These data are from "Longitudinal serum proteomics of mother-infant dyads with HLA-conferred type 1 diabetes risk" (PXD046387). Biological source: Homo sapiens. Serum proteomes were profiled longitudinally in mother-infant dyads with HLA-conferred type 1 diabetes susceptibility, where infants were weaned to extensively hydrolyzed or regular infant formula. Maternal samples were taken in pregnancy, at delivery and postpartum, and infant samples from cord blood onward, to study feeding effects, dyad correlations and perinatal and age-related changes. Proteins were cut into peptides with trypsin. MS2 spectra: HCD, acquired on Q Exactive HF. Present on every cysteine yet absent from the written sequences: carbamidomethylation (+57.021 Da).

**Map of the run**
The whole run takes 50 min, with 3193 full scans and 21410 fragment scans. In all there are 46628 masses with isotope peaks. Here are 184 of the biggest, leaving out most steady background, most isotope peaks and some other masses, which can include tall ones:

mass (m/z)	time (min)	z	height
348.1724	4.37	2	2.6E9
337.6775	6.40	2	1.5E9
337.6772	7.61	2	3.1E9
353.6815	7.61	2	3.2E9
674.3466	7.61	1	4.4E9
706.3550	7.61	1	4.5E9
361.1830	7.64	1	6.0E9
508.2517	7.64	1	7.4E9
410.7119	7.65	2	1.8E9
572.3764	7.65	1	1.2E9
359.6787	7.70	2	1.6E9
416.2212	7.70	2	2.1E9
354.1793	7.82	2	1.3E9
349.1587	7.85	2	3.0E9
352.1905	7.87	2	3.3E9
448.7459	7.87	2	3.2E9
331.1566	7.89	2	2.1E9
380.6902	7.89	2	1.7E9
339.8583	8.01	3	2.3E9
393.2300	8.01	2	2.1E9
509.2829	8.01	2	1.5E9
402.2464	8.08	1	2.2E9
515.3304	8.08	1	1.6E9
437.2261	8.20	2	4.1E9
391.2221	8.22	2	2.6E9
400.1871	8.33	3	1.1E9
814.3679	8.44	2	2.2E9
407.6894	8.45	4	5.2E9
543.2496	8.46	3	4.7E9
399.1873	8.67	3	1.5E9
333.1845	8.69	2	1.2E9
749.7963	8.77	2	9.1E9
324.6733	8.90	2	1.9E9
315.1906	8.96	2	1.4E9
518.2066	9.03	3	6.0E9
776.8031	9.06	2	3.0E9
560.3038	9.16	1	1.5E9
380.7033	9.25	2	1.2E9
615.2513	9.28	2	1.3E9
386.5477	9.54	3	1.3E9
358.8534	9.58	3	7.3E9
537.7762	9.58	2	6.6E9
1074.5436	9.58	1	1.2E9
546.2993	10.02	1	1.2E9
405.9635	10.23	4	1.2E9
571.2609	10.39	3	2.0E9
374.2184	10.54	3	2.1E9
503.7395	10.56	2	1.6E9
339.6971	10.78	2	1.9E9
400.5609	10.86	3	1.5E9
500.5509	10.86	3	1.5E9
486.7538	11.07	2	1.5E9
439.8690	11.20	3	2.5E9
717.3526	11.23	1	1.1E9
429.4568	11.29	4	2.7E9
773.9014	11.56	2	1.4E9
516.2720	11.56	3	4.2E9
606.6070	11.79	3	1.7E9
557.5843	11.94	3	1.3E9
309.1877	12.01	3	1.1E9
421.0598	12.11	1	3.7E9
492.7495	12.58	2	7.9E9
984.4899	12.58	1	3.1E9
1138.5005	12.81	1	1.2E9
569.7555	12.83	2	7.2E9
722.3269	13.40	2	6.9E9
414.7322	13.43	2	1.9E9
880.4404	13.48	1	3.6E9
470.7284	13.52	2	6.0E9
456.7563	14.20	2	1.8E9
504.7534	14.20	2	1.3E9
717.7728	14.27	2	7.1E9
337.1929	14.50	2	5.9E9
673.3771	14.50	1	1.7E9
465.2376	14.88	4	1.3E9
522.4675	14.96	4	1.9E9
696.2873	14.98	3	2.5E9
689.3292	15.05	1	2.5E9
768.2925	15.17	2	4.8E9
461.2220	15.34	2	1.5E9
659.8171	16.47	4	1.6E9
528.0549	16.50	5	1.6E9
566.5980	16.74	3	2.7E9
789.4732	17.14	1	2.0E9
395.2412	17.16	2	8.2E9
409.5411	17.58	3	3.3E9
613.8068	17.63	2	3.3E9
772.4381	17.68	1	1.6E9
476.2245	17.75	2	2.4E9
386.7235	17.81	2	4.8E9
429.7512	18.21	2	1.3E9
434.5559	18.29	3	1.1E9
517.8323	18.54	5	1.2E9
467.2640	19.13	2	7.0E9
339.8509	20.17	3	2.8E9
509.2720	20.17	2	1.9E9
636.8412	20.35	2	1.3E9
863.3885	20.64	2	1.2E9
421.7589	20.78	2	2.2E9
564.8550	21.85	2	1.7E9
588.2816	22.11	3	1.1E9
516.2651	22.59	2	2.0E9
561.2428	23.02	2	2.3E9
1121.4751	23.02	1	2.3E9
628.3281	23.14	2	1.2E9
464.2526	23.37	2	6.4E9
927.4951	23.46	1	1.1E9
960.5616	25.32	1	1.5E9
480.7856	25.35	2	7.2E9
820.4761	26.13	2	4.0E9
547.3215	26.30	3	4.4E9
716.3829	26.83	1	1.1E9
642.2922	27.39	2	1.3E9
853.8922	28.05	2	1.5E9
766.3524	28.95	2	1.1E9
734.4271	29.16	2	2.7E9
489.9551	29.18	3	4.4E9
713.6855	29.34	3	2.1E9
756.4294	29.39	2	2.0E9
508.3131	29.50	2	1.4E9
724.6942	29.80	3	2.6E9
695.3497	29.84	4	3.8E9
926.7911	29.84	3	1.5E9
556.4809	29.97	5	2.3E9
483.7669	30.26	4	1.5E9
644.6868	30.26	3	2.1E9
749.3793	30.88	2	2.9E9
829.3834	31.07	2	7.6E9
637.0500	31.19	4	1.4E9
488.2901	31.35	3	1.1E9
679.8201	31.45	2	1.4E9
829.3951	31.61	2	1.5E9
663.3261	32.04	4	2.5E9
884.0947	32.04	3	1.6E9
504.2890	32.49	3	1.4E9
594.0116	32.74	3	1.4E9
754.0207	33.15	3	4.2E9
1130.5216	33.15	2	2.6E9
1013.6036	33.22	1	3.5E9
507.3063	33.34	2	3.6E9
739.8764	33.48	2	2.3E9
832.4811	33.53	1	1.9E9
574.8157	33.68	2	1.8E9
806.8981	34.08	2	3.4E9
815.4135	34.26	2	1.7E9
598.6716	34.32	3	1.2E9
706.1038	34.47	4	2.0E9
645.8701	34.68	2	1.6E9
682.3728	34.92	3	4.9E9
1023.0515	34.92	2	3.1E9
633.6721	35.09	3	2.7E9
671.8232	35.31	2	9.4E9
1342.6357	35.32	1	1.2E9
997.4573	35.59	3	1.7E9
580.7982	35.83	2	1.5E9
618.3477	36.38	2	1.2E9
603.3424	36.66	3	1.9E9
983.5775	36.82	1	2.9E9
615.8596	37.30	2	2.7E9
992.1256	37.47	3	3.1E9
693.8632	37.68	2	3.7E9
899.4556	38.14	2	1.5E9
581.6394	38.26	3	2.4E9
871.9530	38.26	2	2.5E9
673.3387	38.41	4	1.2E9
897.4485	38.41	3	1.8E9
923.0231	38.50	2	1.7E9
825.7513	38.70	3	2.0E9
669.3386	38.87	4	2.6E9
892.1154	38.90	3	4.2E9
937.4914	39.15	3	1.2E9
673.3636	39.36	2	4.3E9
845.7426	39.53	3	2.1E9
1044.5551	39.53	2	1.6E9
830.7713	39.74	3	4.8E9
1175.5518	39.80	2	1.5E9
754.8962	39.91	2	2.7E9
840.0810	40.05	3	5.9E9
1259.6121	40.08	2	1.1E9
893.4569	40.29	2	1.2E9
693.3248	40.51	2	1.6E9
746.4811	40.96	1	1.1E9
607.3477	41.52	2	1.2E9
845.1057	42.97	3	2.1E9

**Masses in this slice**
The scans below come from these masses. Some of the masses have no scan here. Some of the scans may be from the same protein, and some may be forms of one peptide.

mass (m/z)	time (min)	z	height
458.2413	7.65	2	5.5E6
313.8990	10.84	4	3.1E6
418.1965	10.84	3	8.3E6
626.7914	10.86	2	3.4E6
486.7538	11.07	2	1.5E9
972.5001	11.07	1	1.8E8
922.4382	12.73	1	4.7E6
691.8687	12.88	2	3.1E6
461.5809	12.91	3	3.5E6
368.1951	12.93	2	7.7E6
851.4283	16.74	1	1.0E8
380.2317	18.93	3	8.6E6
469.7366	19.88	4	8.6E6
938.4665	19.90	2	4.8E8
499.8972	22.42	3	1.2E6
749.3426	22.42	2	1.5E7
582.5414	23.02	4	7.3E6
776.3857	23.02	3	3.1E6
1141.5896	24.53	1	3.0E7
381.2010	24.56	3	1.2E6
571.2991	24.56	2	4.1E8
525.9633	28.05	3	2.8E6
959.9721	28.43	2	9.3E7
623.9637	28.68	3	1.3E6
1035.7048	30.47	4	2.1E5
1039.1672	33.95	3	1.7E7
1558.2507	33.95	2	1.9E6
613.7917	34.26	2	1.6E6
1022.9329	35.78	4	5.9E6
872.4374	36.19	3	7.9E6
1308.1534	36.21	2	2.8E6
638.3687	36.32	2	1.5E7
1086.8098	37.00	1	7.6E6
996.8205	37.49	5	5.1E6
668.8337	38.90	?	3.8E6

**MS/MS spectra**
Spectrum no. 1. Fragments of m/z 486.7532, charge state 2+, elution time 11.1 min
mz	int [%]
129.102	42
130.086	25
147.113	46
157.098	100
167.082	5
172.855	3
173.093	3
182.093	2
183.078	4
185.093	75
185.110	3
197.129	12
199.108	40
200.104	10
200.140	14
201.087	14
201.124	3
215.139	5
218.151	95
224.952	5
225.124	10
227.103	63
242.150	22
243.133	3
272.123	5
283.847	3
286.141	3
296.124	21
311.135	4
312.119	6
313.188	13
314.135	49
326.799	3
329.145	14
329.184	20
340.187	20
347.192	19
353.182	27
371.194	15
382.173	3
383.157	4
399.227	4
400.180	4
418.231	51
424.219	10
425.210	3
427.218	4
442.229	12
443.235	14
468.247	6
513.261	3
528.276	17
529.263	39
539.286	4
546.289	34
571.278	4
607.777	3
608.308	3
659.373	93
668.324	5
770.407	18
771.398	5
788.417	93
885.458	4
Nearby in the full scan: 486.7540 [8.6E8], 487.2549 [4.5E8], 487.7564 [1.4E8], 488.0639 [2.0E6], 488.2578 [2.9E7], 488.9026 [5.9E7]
Candidate: SPELQAEAK (prob. 0.99)
Protein: Apolipoprotein A-II (APOA2, P02652)
Assigned peaks:
147.11: y1
218.15: y2
347.19: y3
418.23: y4
546.29: y5
659.37: y6
788.42: y7
443.24: y8++
185.09: b2
314.14: b3
427.22: b4
129.10: y1-H2O
130.09: y1-NH3
200.14: y2-H2O
201.12: y2-NH3
329.18: y3-H2O
528.28: y5-H2O
529.26: y5-NH3
770.41: y7-H2O
167.08: b2-H2O
296.12: b3-H2O
608.31: b6-H2O
157.10: a2
286.14: a3
399.23: a4
173.09: internal-AE-CO
183.08: internal-AE-H2O
199.11: internal-PE-CO
200.10: internal-QA
201.09: internal-AE
215.14: internal-EL-CO
225.12: internal-EL-H2O
227.10: internal-PE
242.15: internal-LQ
243.13: internal-EL
272.12: internal-AEA
311.14: internal-QAE-H2O
313.19: internal-LQA
329.15: internal-QAE
340.19: internal-PEL
353.18: internal-ELQ-H2O
371.19: internal-ELQ
400.18: internal-QAEA
442.23: internal-ELQA
468.25: internal-PELQ
539.29: internal-PELQA
668.32: internal-PELQAE

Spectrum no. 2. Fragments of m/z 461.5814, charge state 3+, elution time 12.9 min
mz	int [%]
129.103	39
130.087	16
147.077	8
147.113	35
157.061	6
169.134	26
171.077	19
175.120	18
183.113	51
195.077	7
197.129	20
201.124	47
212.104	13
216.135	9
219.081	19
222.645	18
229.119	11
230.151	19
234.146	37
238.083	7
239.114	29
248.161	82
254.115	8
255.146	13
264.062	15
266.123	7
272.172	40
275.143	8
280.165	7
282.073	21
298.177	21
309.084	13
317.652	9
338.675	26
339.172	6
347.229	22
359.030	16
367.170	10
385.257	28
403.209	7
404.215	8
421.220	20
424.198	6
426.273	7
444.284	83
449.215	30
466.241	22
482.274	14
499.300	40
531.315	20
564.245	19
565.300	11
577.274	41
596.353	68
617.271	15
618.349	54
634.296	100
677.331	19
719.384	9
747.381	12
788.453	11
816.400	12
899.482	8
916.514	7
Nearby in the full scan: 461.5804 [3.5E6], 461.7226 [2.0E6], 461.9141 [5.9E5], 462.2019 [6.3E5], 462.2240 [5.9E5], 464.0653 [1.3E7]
Candidate: EVTHQGLSSPVTK (prob. 0.99)
Protein: Immunoglobulin kappa light chain (P0DOX7) (or a close relative)
Assigned peaks:
147.11: y1
248.16: y2
347.23: y3
444.28: y4
222.65: y4++
531.32: y5
618.35: y6
788.45: y8
916.51: y9
229.12: b2
129.10: y1-H2O
130.09: y1-NH3
230.15: y2-H2O
426.27: y4-H2O
899.48: y9-NH3
449.22: b4-H2O
577.27: b5-H2O
634.30: b6-H2O
317.65: b6-H2O++
747.38: b7-H2O
201.12: a2
169.13: internal-PV-CO
197.13: internal-PV
239.11: internal-TH
280.17: internal-PVT-H2O
298.18: internal-PVT
424.20: internal-THQG
466.24: internal-VTHQ

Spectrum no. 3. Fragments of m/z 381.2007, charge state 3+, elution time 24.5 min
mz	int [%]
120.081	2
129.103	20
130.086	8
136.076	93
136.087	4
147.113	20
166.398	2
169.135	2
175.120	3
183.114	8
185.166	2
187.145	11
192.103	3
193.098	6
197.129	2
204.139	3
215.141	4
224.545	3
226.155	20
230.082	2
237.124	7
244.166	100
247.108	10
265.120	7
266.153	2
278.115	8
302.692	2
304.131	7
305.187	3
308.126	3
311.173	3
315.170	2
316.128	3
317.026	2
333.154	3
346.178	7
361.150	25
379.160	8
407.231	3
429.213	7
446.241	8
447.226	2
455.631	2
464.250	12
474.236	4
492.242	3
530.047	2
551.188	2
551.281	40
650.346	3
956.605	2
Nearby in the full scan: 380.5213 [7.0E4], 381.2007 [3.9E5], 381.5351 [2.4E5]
Candidate: GGYTLVSGYPK (prob. 0.99)
Protein: Hemopexin (HPX, P02790)
Assigned peaks:
147.11: y1
244.17: y2
407.23: y3
464.25: y4
551.28: y5
650.35: y6
278.12: b3
379.16: b4
492.24: b5
129.10: y1-H2O
130.09: y1-NH3
226.16: y2-H2O
446.24: y4-H2O
447.23: y4-NH3
361.15: b4-H2O
474.24: b5-H2O
187.15: internal-TL-CO
197.13: internal-TL-H2O
215.14: internal-TL
237.12: internal-YT-CO
247.11: internal-YT-H2O
265.12: internal-YT
308.13: internal-SGY
136.08: Y immonium

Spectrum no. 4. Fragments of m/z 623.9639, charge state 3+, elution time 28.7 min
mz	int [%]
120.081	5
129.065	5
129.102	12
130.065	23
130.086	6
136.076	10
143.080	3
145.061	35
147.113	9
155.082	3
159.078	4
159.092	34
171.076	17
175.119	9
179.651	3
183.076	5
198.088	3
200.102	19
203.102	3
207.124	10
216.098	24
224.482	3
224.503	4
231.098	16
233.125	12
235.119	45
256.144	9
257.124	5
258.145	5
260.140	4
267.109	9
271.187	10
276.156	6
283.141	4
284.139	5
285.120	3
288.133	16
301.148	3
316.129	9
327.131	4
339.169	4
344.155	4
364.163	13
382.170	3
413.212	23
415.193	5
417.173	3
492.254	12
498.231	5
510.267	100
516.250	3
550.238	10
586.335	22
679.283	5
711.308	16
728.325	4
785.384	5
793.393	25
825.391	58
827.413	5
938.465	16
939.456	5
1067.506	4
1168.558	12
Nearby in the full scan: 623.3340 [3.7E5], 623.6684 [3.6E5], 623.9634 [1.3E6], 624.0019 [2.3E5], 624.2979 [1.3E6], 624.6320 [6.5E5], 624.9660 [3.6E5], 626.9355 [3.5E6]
Candidate: SGAQATWTELPW(diox)PHEK (prob. 0.90)
Protein: Hemopexin (HPX, P02790)
Assigned peaks:
147.11: y1
276.16: y2
413.21: y3
510.27: y4
728.33: y5
825.39: y6
938.47: y7
1067.51: y8
1168.56: y9
145.06: b2
216.10: b3
344.16: b4
415.19: b5
516.25: b6
129.10: y1-H2O
130.09: y1-NH3
258.15: y2-H2O
492.25: y4-H2O
711.31: y5-NH3
198.09: b3-H2O
327.13: b4-NH3
498.23: b6-H2O
129.07: internal-GA
200.10: internal-AQ
203.10: internal-TE-CO
207.12: internal-PH-CO
231.10: internal-TE
235.12: internal-PH
257.12: internal-GAQ
260.14: internal-TW-CO
267.11: internal-HE
283.14: internal-QAT-H2O
288.13: internal-TW
301.15: internal-QAT
316.13: internal-PW(diox)
364.16: internal-PHE
417.17: internal-WTE
550.24: internal-PW(diox)PH
679.28: internal-PW(diox)PHE
159.09: W immonium

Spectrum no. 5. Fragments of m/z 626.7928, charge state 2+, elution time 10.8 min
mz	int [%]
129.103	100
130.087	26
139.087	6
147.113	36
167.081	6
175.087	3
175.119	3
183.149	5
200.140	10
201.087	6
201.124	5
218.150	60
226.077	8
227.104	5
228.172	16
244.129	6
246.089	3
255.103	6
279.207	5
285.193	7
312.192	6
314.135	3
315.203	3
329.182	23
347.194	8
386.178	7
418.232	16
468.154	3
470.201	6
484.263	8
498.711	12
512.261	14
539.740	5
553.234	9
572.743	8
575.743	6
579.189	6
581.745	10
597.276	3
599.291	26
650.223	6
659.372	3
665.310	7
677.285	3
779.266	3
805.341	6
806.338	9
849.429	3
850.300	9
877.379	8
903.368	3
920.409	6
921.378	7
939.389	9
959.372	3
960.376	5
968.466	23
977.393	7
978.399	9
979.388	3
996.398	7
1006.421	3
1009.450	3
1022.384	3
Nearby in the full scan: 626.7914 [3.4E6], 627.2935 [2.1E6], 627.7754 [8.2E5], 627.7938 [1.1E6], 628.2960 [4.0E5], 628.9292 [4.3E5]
Relative to scan 1, the neutral mass is about 280.08 Da heavier. Recurring here: that scan's y1, y2, y3, y4 and y6.
Candidate: VKSPELQAEAK with an iron(III) ion in place of three protons (+52.911 Da) (unlocalised) (prob. 0.90)
Protein: Apolipoprotein A-II (APOA2, P02652)
Assigned peaks:
147.11: y1
218.15: y2
347.19: y3
418.23: y4
659.37: y6
228.17: b2
315.20: b3
129.10: y1-H2O
130.09: y1-NH3
200.14: y2-H2O
201.12: y2-NH3
329.18: y3-H2O

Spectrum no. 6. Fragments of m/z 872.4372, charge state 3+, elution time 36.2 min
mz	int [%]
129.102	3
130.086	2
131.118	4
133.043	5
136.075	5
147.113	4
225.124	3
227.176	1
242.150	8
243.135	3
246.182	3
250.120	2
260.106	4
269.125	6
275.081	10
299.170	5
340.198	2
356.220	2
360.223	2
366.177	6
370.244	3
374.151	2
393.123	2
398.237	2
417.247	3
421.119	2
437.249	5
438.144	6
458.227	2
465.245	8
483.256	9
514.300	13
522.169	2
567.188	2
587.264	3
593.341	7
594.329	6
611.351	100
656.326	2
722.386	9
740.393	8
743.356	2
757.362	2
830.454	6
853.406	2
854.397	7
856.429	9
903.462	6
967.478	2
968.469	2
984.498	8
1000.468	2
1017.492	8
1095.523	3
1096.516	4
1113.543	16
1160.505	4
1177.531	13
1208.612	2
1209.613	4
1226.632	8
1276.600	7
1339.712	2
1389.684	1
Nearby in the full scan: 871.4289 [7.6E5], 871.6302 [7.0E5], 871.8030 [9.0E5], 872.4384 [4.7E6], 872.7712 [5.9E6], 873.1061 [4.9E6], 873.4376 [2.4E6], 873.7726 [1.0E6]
Candidate: LQGVEETNIELLVCNYEPPGNVK (prob. 0.99)
Protein: Peptidase inhibitor 16 (PI16, Q6UXB8)
Assigned peaks:
147.11: y1
246.18: y2
360.22: y3
417.25: y4
514.30: y5
611.35: y6
740.39: y7
903.46: y8
1017.49: y9
1177.53: y10
1276.60: y11
1389.68: y12
242.15: b2
299.17: b3
398.24: b4
656.33: b6
984.50: b9
1113.54: b10
1226.63: b11
1339.71: b12
129.10: y1-H2O
130.09: y1-NH3
594.33: y6-NH3
722.39: y7-H2O
1000.47: y9-NH3
1160.51: y10-NH3
225.12: b2-NH3
853.41: b8-H2O
854.40: b8-NH3
967.48: b9-NH3
1095.52: b10-H2O
1096.52: b10-NH3
1208.61: b11-H2O
1209.61: b11-NH3
370.24: a4
227.18: internal-LL
243.14: internal-IE
260.11: internal-VC
269.13: internal-PGN
275.08: internal-CN
356.22: internal-IEL
366.18: internal-PPGN
374.15: internal-VCN
438.14: internal-CNY
458.23: internal-ETNI
465.25: internal-PPGNV
567.19: internal-CNYE
133.04: C(cam) immonium
136.08: Y immonium

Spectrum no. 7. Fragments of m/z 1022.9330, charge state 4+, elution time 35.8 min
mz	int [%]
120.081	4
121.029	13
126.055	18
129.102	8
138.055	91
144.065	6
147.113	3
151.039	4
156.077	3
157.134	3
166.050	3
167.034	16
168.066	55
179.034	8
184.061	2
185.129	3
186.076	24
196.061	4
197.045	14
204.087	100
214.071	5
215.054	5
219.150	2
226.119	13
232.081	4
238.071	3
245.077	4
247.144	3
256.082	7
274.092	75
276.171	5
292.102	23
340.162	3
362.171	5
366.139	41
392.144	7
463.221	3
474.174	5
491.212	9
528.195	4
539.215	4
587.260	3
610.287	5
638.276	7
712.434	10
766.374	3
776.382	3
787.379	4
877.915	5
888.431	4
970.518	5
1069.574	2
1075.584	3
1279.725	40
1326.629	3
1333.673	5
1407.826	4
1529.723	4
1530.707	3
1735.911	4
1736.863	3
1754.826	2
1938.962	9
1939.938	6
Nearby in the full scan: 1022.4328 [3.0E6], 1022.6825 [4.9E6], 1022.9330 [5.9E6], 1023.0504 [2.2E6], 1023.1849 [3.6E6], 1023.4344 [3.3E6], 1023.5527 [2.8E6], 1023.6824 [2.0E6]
Candidate: ALPQPQNVTSLLGCTH plus an N-glycan near 2353 Da; its composition is open (prob. 0.90)
Protein: Hemopexin (HPX, P02790)
Assigned peaks:
156.08: y1
474.17: y4
587.26: y5
787.38: y7
888.43: y8
1326.63: y12
776.38: y14++
185.13: b2
157.13: a2
138.06: oxonium HexNAc fragment
144.07: oxonium HexNAc fragment
168.07: oxonium HexNAc-2H2O
186.08: oxonium HexNAc-H2O
204.09: oxonium HexNAc
366.14: oxonium HexHexNAc
528.20: oxonium Hex2HexNAc
1735.91: Y0
1938.96: Y1
226.12: internal-PQ
340.16: internal-PQN

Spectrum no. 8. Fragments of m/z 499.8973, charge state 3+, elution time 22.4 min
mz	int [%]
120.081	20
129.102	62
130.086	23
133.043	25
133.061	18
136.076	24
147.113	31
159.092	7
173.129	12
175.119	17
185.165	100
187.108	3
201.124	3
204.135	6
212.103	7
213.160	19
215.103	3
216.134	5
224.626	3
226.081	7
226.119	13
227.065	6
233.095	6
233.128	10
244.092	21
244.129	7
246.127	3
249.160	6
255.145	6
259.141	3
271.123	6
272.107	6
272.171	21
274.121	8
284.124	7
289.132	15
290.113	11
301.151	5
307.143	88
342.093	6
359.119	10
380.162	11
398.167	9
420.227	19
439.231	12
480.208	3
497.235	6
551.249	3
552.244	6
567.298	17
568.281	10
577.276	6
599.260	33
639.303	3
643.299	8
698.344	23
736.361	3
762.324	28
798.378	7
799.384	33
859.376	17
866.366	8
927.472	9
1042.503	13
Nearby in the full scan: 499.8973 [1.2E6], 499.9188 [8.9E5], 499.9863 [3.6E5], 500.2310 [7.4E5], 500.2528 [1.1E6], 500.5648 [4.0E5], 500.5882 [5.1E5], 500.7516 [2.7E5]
Candidate: NPDAVAAPYCYTR (prob. 0.99)
Protein: Apolipoprotein(a) (LPA, P08519)
Assigned peaks:
175.12: y1
439.23: y3
599.26: y4
762.32: y5
859.38: y6
212.10: b2
398.17: b4
497.24: b5
639.30: b7
736.36: b8
259.14: y2-NH3
577.28: y10-H2O++
480.21: b5-NH3
551.25: b6-NH3
284.12: internal-PDA
133.04: C(cam) immonium
136.08: Y immonium
Apparently also in the isolation window: LVDQDKTMFICK (3+), giving y1 147.11, b2 213.16, y2 307.14, y3 420.23, y4 567.30, y6 799.38, y7 927.47, y8 1042.50

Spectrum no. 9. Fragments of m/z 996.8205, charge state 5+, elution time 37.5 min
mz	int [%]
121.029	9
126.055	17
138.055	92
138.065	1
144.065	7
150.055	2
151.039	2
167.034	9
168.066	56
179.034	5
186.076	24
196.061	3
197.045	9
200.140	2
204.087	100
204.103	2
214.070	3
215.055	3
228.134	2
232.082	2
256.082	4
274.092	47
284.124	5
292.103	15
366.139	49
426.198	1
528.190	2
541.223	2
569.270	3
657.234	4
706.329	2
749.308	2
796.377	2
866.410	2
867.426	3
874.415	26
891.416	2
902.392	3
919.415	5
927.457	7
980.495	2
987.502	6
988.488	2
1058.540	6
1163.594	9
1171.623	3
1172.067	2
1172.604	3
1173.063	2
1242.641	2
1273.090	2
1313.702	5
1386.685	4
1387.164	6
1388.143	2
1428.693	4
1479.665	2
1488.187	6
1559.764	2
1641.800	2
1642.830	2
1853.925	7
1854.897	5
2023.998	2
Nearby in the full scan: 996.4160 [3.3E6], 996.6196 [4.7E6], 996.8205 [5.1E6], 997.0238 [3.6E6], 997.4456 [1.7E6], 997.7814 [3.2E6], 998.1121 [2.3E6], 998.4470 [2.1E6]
Candidate: NISDGFDGIPDNVDAALALPAHSYSGR plus an N-glycan near 2206 Da; its composition is open, taking the precursor as the M+2 isotope peak (prob. 0.90)
Protein: Vitronectin (VTN, P04004)
Assigned peaks:
569.27: y5
706.33: y6
874.42: y8
987.50: y9
1058.54: y10
1171.62: y11
1242.64: y12
1313.70: y13
1853.93: y18
927.46: y18++
2024.00: y20
1172.07: y23++
1273.09: y25++
228.13: b2
749.31: b7
919.42: b9
902.39: b9-NH3
200.14: a2
891.42: a9
138.06: oxonium HexNAc fragment
144.07: oxonium HexNAc fragment
168.07: oxonium HexNAc-2H2O
186.08: oxonium HexNAc-H2O
204.09: oxonium HexNAc
274.09: oxonium NeuAc-H2O
292.10: oxonium NeuAc
366.14: oxonium HexHexNAc
528.19: oxonium Hex2HexNAc
657.23: oxonium HexHexNAcNeuAc
1386.69: Y0++
1488.19: Y1++
426.20: internal-PDNV
541.22: internal-PDNVD

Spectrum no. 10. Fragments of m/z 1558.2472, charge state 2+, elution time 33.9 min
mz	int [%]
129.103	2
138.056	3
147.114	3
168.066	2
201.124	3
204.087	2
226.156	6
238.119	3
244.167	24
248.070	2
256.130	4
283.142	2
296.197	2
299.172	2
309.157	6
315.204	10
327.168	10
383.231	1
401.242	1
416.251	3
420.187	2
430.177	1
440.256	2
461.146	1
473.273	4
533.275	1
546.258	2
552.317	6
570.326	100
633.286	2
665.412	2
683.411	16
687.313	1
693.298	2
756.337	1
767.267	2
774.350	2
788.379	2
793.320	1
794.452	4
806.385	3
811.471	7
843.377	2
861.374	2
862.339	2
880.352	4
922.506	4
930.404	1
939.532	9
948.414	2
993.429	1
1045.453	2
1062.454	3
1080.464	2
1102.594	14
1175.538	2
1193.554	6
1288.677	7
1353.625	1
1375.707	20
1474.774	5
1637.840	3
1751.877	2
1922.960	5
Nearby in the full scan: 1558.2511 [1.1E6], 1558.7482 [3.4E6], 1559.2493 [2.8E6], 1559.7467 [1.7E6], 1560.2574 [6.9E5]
Candidate: VTISCSGSSSNIGNNYVSWYQQLPGTAPK (prob. 0.99)
Protein: Immunoglobulin lambda variable 1-51 (IGLV1-51, P01701)
Assigned peaks:
147.11: y1
244.17: y2
315.20: y3
416.25: y4
473.27: y5
570.33: y6
683.41: y7
811.47: y8
939.53: y9
1102.59: y10
1288.68: y11
1375.71: y12
1474.77: y13
1637.84: y14
1751.88: y15
1922.96: y17
201.12: b2
401.24: b4
1080.46: b11
1193.55: b12
129.10: y1-H2O
226.16: y2-H2O
552.32: y6-H2O
794.45: y8-NH3
922.51: y9-NH3
296.20: b3-H2O
383.23: b4-H2O
687.31: b7-H2O
774.35: b8-H2O
861.37: b9-H2O
948.41: b10-H2O
1062.45: b11-H2O
1175.54: b12-H2O
238.12: internal-PGT-H2O
248.07: internal-SC
256.13: internal-PGT
327.17: internal-PGTA
420.19: internal-YQQ
533.28: internal-YQQL

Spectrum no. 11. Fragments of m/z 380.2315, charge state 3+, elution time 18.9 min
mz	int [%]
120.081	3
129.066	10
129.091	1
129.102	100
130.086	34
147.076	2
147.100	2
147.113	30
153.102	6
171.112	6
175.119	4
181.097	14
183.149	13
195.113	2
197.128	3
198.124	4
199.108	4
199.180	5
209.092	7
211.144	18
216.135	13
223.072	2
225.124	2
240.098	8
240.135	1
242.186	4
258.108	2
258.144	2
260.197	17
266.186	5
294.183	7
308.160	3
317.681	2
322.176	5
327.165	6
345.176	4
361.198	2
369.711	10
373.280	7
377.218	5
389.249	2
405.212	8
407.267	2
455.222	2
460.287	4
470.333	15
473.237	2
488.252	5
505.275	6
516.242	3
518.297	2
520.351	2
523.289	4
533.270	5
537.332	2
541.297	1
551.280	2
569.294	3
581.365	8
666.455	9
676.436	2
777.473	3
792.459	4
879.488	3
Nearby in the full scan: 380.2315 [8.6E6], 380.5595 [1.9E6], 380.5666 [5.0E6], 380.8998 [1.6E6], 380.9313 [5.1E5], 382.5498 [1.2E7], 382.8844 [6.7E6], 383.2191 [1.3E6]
Candidate: SKEQLT(-h2o)PLIK (prob. 0.90)
Protein: Apolipoprotein A-II (APOA2, P02652)
Assigned peaks:
147.11: y1
260.20: y2
373.28: y3
470.33: y4
666.46: y6
216.14: b2
345.18: b3
473.24: b4
879.49: b8
129.10: y1-H2O
130.09: y1-NH3
242.19: y2-H2O
389.25: y7-NH3++
198.12: b2-H2O
199.11: b2-NH3
327.17: b3-H2O
455.22: b4-H2O
569.29: b5-NH3
294.18: internal-LT(-h2o)P
407.27: internal-LT(-h2o)PL

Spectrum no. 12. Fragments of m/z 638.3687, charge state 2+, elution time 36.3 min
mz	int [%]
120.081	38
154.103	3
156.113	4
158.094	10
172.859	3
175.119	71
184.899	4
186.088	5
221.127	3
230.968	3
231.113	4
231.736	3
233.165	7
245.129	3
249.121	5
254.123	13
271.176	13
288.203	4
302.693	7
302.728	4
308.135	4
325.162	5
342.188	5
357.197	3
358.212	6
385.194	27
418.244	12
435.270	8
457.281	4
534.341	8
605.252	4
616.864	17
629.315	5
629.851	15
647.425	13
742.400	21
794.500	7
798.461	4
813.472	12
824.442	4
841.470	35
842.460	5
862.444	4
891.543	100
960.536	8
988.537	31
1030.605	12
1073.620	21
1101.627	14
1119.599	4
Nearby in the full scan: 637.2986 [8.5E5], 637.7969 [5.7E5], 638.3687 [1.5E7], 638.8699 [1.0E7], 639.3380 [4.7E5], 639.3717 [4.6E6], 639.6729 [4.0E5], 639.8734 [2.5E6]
Candidate: RNSRLDVFLR (prob. 0.85) / RNSRDLVFLR (prob. 0.05)
Two adjacent residues could be the other way round.
Protein: Uncharacterized protein C12orf56 (C12orf56, Q8IXR9)
Assigned peaks for the leading candidate:
175.12: y1
288.20: y2
435.27: y3
534.34: y4
742.40: b6
841.47: b7
988.54: b8
1101.63: b9
158.09: y1-NH3
271.18: y2-NH3
418.24: y3-NH3
254.12: b2-NH3
824.44: b7-NH3
813.47: a7
960.54: a8
1073.62: a9
629.85: precursor-NH3++
120.08: F immonium

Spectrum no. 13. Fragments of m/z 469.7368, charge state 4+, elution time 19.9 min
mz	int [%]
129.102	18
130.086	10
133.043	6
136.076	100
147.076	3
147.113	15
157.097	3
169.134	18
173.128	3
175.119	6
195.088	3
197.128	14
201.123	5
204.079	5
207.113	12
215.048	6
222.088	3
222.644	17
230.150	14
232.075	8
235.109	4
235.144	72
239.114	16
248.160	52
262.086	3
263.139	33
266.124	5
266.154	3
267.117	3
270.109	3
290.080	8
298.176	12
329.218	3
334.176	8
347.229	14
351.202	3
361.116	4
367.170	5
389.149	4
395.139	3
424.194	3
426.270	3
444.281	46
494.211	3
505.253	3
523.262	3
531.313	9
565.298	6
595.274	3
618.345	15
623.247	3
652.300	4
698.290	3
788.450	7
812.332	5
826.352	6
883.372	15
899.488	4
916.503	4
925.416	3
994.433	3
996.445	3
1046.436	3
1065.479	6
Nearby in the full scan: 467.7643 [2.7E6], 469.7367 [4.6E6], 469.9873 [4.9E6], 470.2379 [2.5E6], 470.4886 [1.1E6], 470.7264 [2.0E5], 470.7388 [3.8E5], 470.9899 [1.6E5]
Compared with scan 2, this peptide measures about 493.20 Da heavier. Recurring here: scan 2's y2, y3, y4, y4++, y5, y6, y8 and y9.
Candidate: VYACEVTHQGLSSPVTK (prob. 0.99)
Protein: Immunoglobulin kappa light chain (P0DOX7) (or a close relative)
Assigned peaks:
147.11: y1
248.16: y2
347.23: y3
444.28: y4
222.64: y4++
531.31: y5
618.35: y6
788.45: y8
916.50: y9
263.14: b2
334.18: b3
494.21: b4
623.25: b5
129.10: y1-H2O
130.09: y1-NH3
230.15: y2-H2O
329.22: y3-H2O
426.27: y4-H2O
899.49: y9-NH3
235.14: a2
169.13: internal-PV-CO
173.13: internal-VT-CO
197.13: internal-PV
201.12: internal-VT
204.08: internal-AC-CO
207.11: internal-YA-CO
232.08: internal-AC
235.11: internal-YA
239.11: internal-TH
262.09: internal-CE-CO
266.12: internal-HQ
290.08: internal-CE
298.18: internal-PVT
361.12: internal-ACE
367.17: internal-THQ
389.15: internal-CEV
395.14: internal-YAC
424.19: internal-THQG
133.04: C(cam) immonium
136.08: Y immonium

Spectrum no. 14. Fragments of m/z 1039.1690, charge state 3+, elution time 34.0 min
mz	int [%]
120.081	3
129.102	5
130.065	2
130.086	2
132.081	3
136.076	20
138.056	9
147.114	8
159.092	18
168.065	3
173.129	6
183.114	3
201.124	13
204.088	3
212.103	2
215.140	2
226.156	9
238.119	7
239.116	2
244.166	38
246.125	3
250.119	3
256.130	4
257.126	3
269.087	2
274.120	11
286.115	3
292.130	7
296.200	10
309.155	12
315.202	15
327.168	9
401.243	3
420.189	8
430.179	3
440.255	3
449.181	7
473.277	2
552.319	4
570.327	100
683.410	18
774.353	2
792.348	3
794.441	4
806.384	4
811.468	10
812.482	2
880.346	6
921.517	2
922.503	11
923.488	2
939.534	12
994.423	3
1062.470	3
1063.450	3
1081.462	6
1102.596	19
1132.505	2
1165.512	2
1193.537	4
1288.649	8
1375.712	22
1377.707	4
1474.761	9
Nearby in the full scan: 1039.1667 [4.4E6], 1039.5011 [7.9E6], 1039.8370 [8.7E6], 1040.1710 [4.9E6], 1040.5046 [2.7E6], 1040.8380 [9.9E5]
The same neutral mass as scan 10, in a different charge state and at about the same time. Shared peaks include that scan's y6, y7, y8, y9, y10, y11, y12 and y13.
Candidate: VTISCSGSSSNIGNNYVSWYQQLPGTAPK (prob. 0.99)
Protein: Immunoglobulin lambda variable 1-51 (IGLV1-51, P01701)
Assigned peaks:
147.11: y1
244.17: y2
315.20: y3
473.28: y5
570.33: y6
683.41: y7
811.47: y8
939.53: y9
1102.60: y10
1288.65: y11
1375.71: y12
1474.76: y13
201.12: b2
401.24: b4
792.35: b8
1193.54: b12
129.10: y1-H2O
130.09: y1-NH3
226.16: y2-H2O
552.32: y6-H2O
794.44: y8-NH3
921.52: y9-H2O
922.50: y9-NH3
183.11: b2-H2O
296.20: b3-H2O
774.35: b8-H2O
1062.47: b11-H2O
1063.45: b11-NH3
173.13: a2
215.14: internal-TI
238.12: internal-PGT-H2O
246.13: internal-SW-CO
256.13: internal-PGT
257.13: internal-QQ
274.12: internal-SW
286.12: internal-GNN
292.13: internal-YQ
327.17: internal-PGTA
420.19: internal-YQQ
449.18: internal-GNNY
136.08: Y immonium
159.09: W immonium

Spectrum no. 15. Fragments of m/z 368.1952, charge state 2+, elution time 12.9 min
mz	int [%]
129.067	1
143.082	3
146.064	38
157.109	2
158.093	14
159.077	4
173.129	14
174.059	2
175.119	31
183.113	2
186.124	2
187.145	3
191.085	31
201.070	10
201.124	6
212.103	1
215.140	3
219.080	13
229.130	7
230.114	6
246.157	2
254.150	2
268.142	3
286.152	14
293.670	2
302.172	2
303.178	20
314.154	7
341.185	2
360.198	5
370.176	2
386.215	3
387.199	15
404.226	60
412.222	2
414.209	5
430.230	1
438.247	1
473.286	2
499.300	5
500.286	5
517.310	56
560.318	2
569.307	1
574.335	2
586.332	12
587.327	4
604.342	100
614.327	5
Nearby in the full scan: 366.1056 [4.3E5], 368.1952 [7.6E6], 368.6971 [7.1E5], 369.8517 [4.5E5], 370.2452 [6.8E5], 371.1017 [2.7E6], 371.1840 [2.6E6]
Candidate: MSLTGAR (prob. 0.99)
Protein: Peptidase inhibitor 16 (PI16, Q6UXB8)
Assigned peaks:
175.12: y1
246.16: y2
303.18: y3
404.23: y4
517.31: y5
604.34: y6
219.08: b2
157.11: y1-H2O
158.09: y1-NH3
229.13: y2-NH3
286.15: y3-NH3
386.22: y4-H2O
387.20: y4-NH3
499.30: y5-H2O
500.29: y5-NH3
586.33: y6-H2O
293.67: y6-H2O++
201.07: b2-H2O
314.15: b3-H2O
191.09: a2
129.07: internal-GA
159.08: internal-TG
173.13: internal-SL-CO
183.11: internal-SL-H2O
187.15: internal-LT-CO
201.12: internal-SL
212.10: internal-TGA-H2O
215.14: internal-LT
230.11: internal-TGA
302.17: internal-SLT

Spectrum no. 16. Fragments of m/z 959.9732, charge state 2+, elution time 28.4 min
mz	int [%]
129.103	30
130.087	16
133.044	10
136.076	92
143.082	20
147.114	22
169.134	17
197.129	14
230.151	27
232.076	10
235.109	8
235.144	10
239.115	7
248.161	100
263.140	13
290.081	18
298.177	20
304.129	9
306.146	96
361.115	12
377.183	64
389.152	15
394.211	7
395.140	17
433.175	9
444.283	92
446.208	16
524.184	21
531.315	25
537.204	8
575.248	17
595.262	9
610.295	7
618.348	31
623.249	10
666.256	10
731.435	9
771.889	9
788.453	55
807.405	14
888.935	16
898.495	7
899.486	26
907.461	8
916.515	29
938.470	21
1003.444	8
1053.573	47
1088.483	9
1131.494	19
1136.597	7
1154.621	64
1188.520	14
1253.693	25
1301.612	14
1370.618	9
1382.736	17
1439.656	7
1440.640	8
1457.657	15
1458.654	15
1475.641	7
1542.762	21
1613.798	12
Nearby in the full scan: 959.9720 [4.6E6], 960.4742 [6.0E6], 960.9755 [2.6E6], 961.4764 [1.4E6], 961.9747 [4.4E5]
Relative to scan 13, the neutral mass is about 43.01 Da heavier. Shared peaks include scan 13's y1, y2, y4, y5, y6, y8 and y9. Moved by the same mass: scan 13's b2 to 306.15, b3 to 377.18, b5 to 666.26.
Candidate: (carb)-VYACEVTHQGLSSPVTK (prob. 0.75)
Protein: Immunoglobulin kappa light chain (P0DOX7) (or a close relative), if the peptide is right
Assigned peaks:
147.11: y1
248.16: y2
444.28: y4
531.32: y5
618.35: y6
731.44: y7
788.45: y8
916.52: y9
1053.57: y10
1154.62: y11
1253.69: y12
1382.74: y13
1542.76: y14
771.89: y14++
1613.80: y15
807.41: y15++
888.94: y16++
143.08: b1
306.15: b2
377.18: b3
666.26: b5
1003.44: b8
1131.49: b9
1188.52: b10
1301.61: b11
129.10: y1-H2O
130.09: y1-NH3
230.15: y2-H2O
898.50: y9-H2O
899.49: y9-NH3
1370.62: b12-H2O
1457.66: b13-H2O
169.13: internal-PV-CO
197.13: internal-PV
232.08: internal-AC
235.11: internal-YA
239.12: internal-TH
290.08: internal-CE
298.18: internal-PVT
389.15: internal-CEV
395.14: internal-YAC
524.18: internal-YACE
133.04: C(cam) immonium
136.08: Y immonium
1458.65: b13-H2O iso1

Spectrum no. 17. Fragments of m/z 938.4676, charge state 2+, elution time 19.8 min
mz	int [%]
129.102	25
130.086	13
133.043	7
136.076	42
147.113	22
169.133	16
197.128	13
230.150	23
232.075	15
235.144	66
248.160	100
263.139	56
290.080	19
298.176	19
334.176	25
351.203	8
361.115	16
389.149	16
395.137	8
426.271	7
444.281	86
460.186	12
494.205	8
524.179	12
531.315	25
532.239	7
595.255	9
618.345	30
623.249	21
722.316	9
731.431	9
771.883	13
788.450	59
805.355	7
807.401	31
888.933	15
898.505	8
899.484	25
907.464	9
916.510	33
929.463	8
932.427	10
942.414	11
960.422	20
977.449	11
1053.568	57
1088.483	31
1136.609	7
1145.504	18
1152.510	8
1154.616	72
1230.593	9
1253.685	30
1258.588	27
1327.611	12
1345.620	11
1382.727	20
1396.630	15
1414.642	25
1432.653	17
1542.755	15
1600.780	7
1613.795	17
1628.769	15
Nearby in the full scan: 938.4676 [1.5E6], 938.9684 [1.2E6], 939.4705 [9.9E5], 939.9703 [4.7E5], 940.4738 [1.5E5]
The same neutral mass as scan 13, at another charge and at about the same time. Recurring here: scan 13's b5, y1, y2, y4, y5, y6, y8 and y9.
Candidate: VYACEVTHQGLSSPVTK (prob. 0.99)
Protein: Immunoglobulin kappa light chain (P0DOX7) (or a close relative)
Assigned peaks:
147.11: y1
248.16: y2
444.28: y4
531.32: y5
618.35: y6
731.43: y7
788.45: y8
916.51: y9
1053.57: y10
1154.62: y11
1253.69: y12
1382.73: y13
1542.76: y14
771.88: y14++
1613.80: y15
807.40: y15++
888.93: y16++
263.14: b2
334.18: b3
494.21: b4
623.25: b5
722.32: b6
960.42: b8
1088.48: b9
1145.50: b10
1258.59: b11
1345.62: b12
1432.65: b13
1628.77: b15
129.10: y1-H2O
130.09: y1-NH3
230.15: y2-H2O
426.27: y4-H2O
898.51: y9-H2O
899.48: y9-NH3
1136.61: y11-H2O
805.36: b7-H2O
942.41: b8-H2O
1327.61: b12-H2O
1414.64: b13-H2O
235.14: a2
595.26: a5
932.43: a8
1230.59: a11
1600.78: a15
929.46: precursor-H2O++
169.13: internal-PV-CO
197.13: internal-PV
232.08: internal-AC
290.08: internal-CE
298.18: internal-PVT
361.12: internal-ACE
389.15: internal-CEV
395.14: internal-YAC
460.19: internal-ACEV
524.18: internal-YACE
133.04: C(cam) immonium
136.08: Y immonium

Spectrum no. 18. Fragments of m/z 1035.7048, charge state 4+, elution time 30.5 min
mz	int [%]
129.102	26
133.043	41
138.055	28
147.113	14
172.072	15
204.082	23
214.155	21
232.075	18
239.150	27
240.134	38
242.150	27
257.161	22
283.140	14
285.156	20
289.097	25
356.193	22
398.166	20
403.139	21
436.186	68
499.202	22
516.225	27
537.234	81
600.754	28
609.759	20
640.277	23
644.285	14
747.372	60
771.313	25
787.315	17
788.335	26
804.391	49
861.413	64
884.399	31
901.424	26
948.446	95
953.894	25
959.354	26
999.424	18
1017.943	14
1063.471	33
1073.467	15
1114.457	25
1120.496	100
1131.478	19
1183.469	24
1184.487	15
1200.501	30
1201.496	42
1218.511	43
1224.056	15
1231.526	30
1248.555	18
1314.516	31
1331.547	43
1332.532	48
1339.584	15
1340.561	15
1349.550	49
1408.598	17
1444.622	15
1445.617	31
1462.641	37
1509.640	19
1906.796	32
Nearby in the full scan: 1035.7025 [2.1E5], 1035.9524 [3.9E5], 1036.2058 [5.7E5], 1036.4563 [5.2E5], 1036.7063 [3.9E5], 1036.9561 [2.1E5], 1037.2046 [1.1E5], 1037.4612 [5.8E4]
Candidate: QLYDHMIDDSMICAGNLQKPGQDTCQGDSGGPLTCEK (prob. 0.99)
Protein: Factor VII-activating protease (HABP2, Q14520)
Assigned peaks:
147.11: y1
436.19: y3
537.23: y4
747.37: y6
804.39: y7
861.41: y8
948.45: y9
1063.47: y10
1120.50: y11
1248.56: y12
1509.64: y14
1906.80: y18
953.89: y18++
1017.94: y19++
1224.06: y23++
1339.58: y25++
242.15: b2
788.34: b6
901.42: b7
1131.48: b9
1218.51: b10
609.76: b10++
1349.55: b11
1462.64: b12
129.10: y1-H2O
1231.53: y12-NH3
1073.47: y20-NH3++
640.28: b5-NH3
771.31: b6-NH3
884.40: b7-NH3
999.42: b8-NH3
1114.46: b9-NH3
1200.50: b10-H2O
600.75: b10-H2O++
1331.55: b11-H2O
1332.53: b11-NH3
1444.62: b12-H2O
1445.62: b12-NH3
214.16: a2
172.07: internal-GN
204.08: internal-CA-CO
232.08: internal-CA
257.16: internal-QK
283.14: internal-PGQ
285.16: internal-GNL
289.10: internal-CQ
356.19: internal-NLQ
398.17: internal-PGQD
403.14: internal-CAGN
133.04: C(cam) immonium
1201.50: b10-H2O iso1

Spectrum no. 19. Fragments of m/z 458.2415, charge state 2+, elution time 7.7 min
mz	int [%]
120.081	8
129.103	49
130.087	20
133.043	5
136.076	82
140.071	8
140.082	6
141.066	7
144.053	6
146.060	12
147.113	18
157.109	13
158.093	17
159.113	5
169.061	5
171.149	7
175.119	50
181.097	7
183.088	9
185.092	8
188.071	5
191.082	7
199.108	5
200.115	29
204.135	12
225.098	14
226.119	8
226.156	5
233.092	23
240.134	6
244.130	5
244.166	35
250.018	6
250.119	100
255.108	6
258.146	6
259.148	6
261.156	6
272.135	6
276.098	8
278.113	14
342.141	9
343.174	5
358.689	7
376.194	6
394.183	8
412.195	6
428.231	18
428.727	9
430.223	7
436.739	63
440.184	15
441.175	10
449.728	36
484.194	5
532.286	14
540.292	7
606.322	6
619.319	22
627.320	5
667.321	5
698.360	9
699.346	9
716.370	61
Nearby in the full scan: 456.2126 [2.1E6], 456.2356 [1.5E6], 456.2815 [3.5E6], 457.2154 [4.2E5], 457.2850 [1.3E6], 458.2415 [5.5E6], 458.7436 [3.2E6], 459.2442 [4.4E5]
Candidate: (carb)-RPSGVSNR (prob. 0.90)
Protein: Immunoglobulin lambda variable 2-14 (IGLV2-14, P01704) (or a close relative)
Assigned peaks:
175.12: y1
376.19: y3
532.29: y5
619.32: y6
716.37: y7
358.69: y7++
200.12: b1
540.29: b5
627.32: b6
157.11: y1-H2O
158.09: y1-NH3
272.14: y2-NH3
698.36: y7-H2O
699.35: y7-NH3
449.73: precursor-NH3++
226.12: internal-SGV-H2O
244.13: internal-SGV

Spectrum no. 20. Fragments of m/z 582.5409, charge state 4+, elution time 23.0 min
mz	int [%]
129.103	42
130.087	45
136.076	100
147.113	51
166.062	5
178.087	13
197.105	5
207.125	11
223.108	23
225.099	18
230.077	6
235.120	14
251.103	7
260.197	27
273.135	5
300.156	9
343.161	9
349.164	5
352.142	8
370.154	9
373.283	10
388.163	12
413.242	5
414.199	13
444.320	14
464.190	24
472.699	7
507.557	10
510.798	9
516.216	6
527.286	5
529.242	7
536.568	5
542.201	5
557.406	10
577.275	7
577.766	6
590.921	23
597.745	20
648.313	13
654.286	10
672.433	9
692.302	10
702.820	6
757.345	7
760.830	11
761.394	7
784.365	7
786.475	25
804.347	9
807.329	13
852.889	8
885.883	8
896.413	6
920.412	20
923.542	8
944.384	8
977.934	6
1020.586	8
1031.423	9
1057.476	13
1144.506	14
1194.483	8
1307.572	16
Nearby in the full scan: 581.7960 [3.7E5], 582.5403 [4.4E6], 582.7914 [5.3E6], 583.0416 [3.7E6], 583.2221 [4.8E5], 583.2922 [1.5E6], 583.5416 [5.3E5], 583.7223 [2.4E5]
Candidate: YSHYNERDEIPHNDIALLK (prob. 0.99)
Protein: Factor VII-activating protease (HABP2, Q14520)
Assigned peaks:
147.11: y1
260.20: y2
373.28: y3
444.32: y4
557.41: y5
672.43: y6
786.48: y7
923.54: y8
1020.59: y9
510.80: y9++
251.10: b2
388.16: b3
1194.48: b9
597.75: b9++
1307.57: b10
654.29: b10++
702.82: b11++
885.88: b14++
590.92: b14+++
977.93: b16++
129.10: y1-H2O
130.09: y1-NH3
370.15: b3-H2O
223.11: a2
197.11: internal-SH-CO
207.13: internal-PH-CO
225.10: internal-SH
230.08: internal-ND
235.12: internal-PH
300.16: internal-DIA
343.16: internal-NDI
349.16: internal-PHN
413.24: internal-DIAL
414.20: internal-NDIA
464.19: internal-PHND
577.28: internal-PHNDI
648.31: internal-PHNDIA
136.08: Y immonium

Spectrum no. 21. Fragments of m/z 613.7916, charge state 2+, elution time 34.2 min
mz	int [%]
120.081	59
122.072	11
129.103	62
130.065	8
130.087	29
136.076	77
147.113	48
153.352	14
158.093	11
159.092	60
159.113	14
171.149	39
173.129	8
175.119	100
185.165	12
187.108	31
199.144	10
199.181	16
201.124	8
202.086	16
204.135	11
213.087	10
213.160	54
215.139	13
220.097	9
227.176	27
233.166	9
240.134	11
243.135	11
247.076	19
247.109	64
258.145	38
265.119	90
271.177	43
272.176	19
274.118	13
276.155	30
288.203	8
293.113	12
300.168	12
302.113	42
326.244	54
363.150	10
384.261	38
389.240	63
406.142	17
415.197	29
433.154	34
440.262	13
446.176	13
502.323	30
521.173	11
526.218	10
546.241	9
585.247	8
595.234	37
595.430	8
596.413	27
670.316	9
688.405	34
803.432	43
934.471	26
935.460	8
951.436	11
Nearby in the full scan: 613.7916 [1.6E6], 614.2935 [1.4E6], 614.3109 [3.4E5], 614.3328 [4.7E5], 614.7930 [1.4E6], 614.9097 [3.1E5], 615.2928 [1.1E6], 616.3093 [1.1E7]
Candidate: EYMDWILEK (prob. 0.99)
Protein: Plasma kallikrein (KLKB1, P03952)
Assigned peaks:
147.11: y1
276.16: y2
389.24: y3
502.32: y4
688.41: y5
803.43: y6
934.47: y7
293.11: b2
951.44: b7
129.10: y1-H2O
130.09: y1-NH3
258.15: y2-H2O
406.14: b3-H2O
521.17: b4-H2O
265.12: a2
415.20: internal-DWI
433.15: internal-MDW
546.24: internal-MDWI
136.08: Y immonium
159.09: W immonium

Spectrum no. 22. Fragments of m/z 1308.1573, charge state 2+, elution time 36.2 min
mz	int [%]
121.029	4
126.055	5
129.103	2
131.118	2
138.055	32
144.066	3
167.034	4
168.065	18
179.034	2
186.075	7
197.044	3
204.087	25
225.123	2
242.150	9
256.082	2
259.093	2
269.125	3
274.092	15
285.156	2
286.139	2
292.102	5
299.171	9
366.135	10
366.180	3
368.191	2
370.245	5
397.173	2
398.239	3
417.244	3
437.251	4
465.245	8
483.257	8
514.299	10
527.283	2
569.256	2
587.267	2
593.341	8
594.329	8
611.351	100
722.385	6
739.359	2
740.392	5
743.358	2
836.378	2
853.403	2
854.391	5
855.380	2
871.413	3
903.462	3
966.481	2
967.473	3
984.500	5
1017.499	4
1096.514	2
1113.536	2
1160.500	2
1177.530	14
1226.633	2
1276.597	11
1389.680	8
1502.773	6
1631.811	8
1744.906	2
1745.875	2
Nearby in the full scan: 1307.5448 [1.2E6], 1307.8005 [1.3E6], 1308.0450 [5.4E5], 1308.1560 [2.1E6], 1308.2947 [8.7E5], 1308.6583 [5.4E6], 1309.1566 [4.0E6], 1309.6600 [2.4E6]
The same neutral mass as scan 6, in a different charge state and at about the same time. Shared peaks include that scan's y5, y6, y7, y8, y9, y10, y11 and y12.
Candidate: LQGVEETNIELLVCNYEPPGNVK (prob. 0.99)
Protein: Peptidase inhibitor 16 (PI16, Q6UXB8)
Assigned peaks:
417.24: y4
514.30: y5
611.35: y6
740.39: y7
903.46: y8
1017.50: y9
1177.53: y10
1276.60: y11
1389.68: y12
1502.77: y13
1631.81: y14
1744.91: y15
242.15: b2
299.17: b3
398.24: b4
527.28: b5
871.41: b8
984.50: b9
1113.54: b10
1226.63: b11
129.10: y1-H2O
594.33: y6-NH3
722.39: y7-H2O
1160.50: y10-NH3
225.12: b2-NH3
739.36: b7-H2O
853.40: b8-H2O
854.39: b8-NH3
966.48: b9-H2O
967.47: b9-NH3
1096.51: b10-NH3
370.25: a4
259.09: internal-EE
269.13: internal-PGN
285.16: internal-QGV
286.14: internal-GVE
366.18: internal-PPGN
368.19: internal-PGNV
465.25: internal-PPGNV

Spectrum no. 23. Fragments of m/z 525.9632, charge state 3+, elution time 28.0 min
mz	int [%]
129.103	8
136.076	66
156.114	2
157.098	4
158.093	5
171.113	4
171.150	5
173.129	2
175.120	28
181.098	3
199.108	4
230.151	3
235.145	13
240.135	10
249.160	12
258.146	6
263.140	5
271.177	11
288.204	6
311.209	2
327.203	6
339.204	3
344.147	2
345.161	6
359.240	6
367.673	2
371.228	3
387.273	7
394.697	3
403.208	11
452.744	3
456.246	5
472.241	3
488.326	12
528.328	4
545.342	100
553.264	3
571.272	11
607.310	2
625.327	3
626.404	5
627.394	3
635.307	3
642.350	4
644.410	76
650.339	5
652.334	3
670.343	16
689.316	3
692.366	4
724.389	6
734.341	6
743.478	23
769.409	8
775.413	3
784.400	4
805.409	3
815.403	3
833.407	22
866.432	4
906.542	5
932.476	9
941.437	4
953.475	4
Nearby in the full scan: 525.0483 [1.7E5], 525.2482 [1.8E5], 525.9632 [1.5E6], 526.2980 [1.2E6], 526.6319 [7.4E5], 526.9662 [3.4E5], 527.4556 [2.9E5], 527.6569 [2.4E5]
Candidate: PTKEDVYVVGTVLR (prob. 0.90)
Assigned peaks:
175.12: y1
288.20: y2
387.27: y3
545.34: y5
644.41: y6
743.48: y7
906.54: y8
199.11: b2
327.20: b3
456.25: b4
571.27: b5
670.34: b6
833.41: b7
932.48: b8
158.09: y1-NH3
271.18: y2-NH3
626.40: y6-H2O
181.10: b2-H2O
553.26: b5-H2O
652.33: b6-H2O
815.40: b7-H2O
171.11: a2
642.35: a6
805.41: a7
129.10: internal-VG-CO
157.10: internal-VG
230.15: internal-TK
235.15: internal-VY-CO
240.14: internal-KE-H2O
258.15: internal-KE
263.14: internal-VY
344.15: internal-EDV
371.23: internal-GTVL
472.24: internal-KEDV
136.08: Y immonium

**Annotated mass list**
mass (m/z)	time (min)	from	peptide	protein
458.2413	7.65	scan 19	(carb)-RPSGVSNR	IGLV2-14 (or a close relative)
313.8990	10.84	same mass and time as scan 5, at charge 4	VKSPELQAEAK + an iron(III) ion in place of three protons (+52.911 Da) (site open)	APOA2
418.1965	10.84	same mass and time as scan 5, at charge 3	VKSPELQAEAK and an iron(III) ion in place of three protons (+52.911 Da), position not fixed by the fragments	APOA2
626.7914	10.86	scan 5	VKSPELQAEAK and an iron(III) ion in place of three protons (+52.911 Da), position not fixed by the fragments	APOA2
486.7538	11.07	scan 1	SPELQAEAK	APOA2
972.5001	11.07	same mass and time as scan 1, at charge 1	SPELQAEAK	APOA2
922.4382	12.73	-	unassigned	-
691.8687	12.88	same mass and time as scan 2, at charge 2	EVTHQGLSSPVTK	Immunoglobulin kappa light chain (P0DOX7) (or a close relative)
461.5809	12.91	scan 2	EVTHQGLSSPVTK	Immunoglobulin kappa light chain (P0DOX7) (or a close relative)
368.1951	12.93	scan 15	MSLTGAR	PI16
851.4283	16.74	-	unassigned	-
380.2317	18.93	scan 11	SKEQLT(-h2o)PLIK	APOA2
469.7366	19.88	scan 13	VYACEVTHQGLSSPVTK	Immunoglobulin kappa light chain (P0DOX7) (or a close relative)
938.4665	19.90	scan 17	VYACEVTHQGLSSPVTK	Immunoglobulin kappa light chain (P0DOX7) (or a close relative)
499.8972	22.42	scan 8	NPDAVAAPYCYTR	LPA
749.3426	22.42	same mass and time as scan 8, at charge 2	NPDAVAAPYCYTR	LPA
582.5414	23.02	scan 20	YSHYNERDEIPHNDIALLK	HABP2
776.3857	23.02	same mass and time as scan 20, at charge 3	YSHYNERDEIPHNDIALLK	HABP2
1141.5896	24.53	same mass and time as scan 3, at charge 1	GGYTLVSGYPK	HPX
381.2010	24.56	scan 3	GGYTLVSGYPK	HPX
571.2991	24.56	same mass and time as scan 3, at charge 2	GGYTLVSGYPK	HPX
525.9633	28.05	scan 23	PTKEDVYVVGTVLR	-
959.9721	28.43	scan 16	(carb)-VYACEVTHQGLSSPVTK (uncertain)	Immunoglobulin kappa light chain (P0DOX7) (or a close relative), if the peptide is right
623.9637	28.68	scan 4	SGAQATWTELPW(diox)PHEK	HPX
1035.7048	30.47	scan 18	QLYDHMIDDSMICAGNLQKPGQDTCQGDSGGPLTCEK	HABP2
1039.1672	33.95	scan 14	VTISCSGSSSNIGNNYVSWYQQLPGTAPK	IGLV1-51
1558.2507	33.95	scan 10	VTISCSGSSSNIGNNYVSWYQQLPGTAPK	IGLV1-51
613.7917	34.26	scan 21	EYMDWILEK	KLKB1
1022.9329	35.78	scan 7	ALPQPQNVTSLLGCTH carrying about 2353 Da of N-glycan of unsettled composition	HPX
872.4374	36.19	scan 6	LQGVEETNIELLVCNYEPPGNVK	PI16
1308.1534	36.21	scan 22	LQGVEETNIELLVCNYEPPGNVK	PI16
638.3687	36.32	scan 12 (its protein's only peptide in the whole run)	RNSRLDVFLR	C12orf56 (rests on one peptide)
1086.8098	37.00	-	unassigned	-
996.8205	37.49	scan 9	NISDGFDGIPDNVDAALALPAHSYSGR, glycosylated (about 2206 Da of glycan, composition uncertain), taking the precursor as the M+2 isotope peak	VTN
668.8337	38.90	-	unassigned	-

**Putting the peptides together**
- Scans 1, 5 and 11: 3 peptides of Apolipoprotein A-II (APOA2, P02652). These scans cover residues 52-62 and 68-77 of its 100 residues.
- Scans 2, 13 and 17: 2 peptides of Immunoglobulin kappa light chain (P0DOX7). These scans cover residues 191-207 of its 214 residues. Each could also come from a close relative. Scan 16 may belong here too.
- Scans 3, 4 and 7: 3 peptides of Hemopexin (HPX, P02790). These scans cover residues 333-343, 387-402 and 447-462 of its 462 residues.
- Scans 6, 15 and 22: 2 peptides of Peptidase inhibitor 16 (PI16, Q6UXB8). These scans cover residues 150-172 and 341-347 of its 463 residues.
- Scans 18 and 20: 2 peptides of Factor VII-activating protease (HABP2, Q14520). These scans cover residues 398-416 and 481-517 of its 560 residues.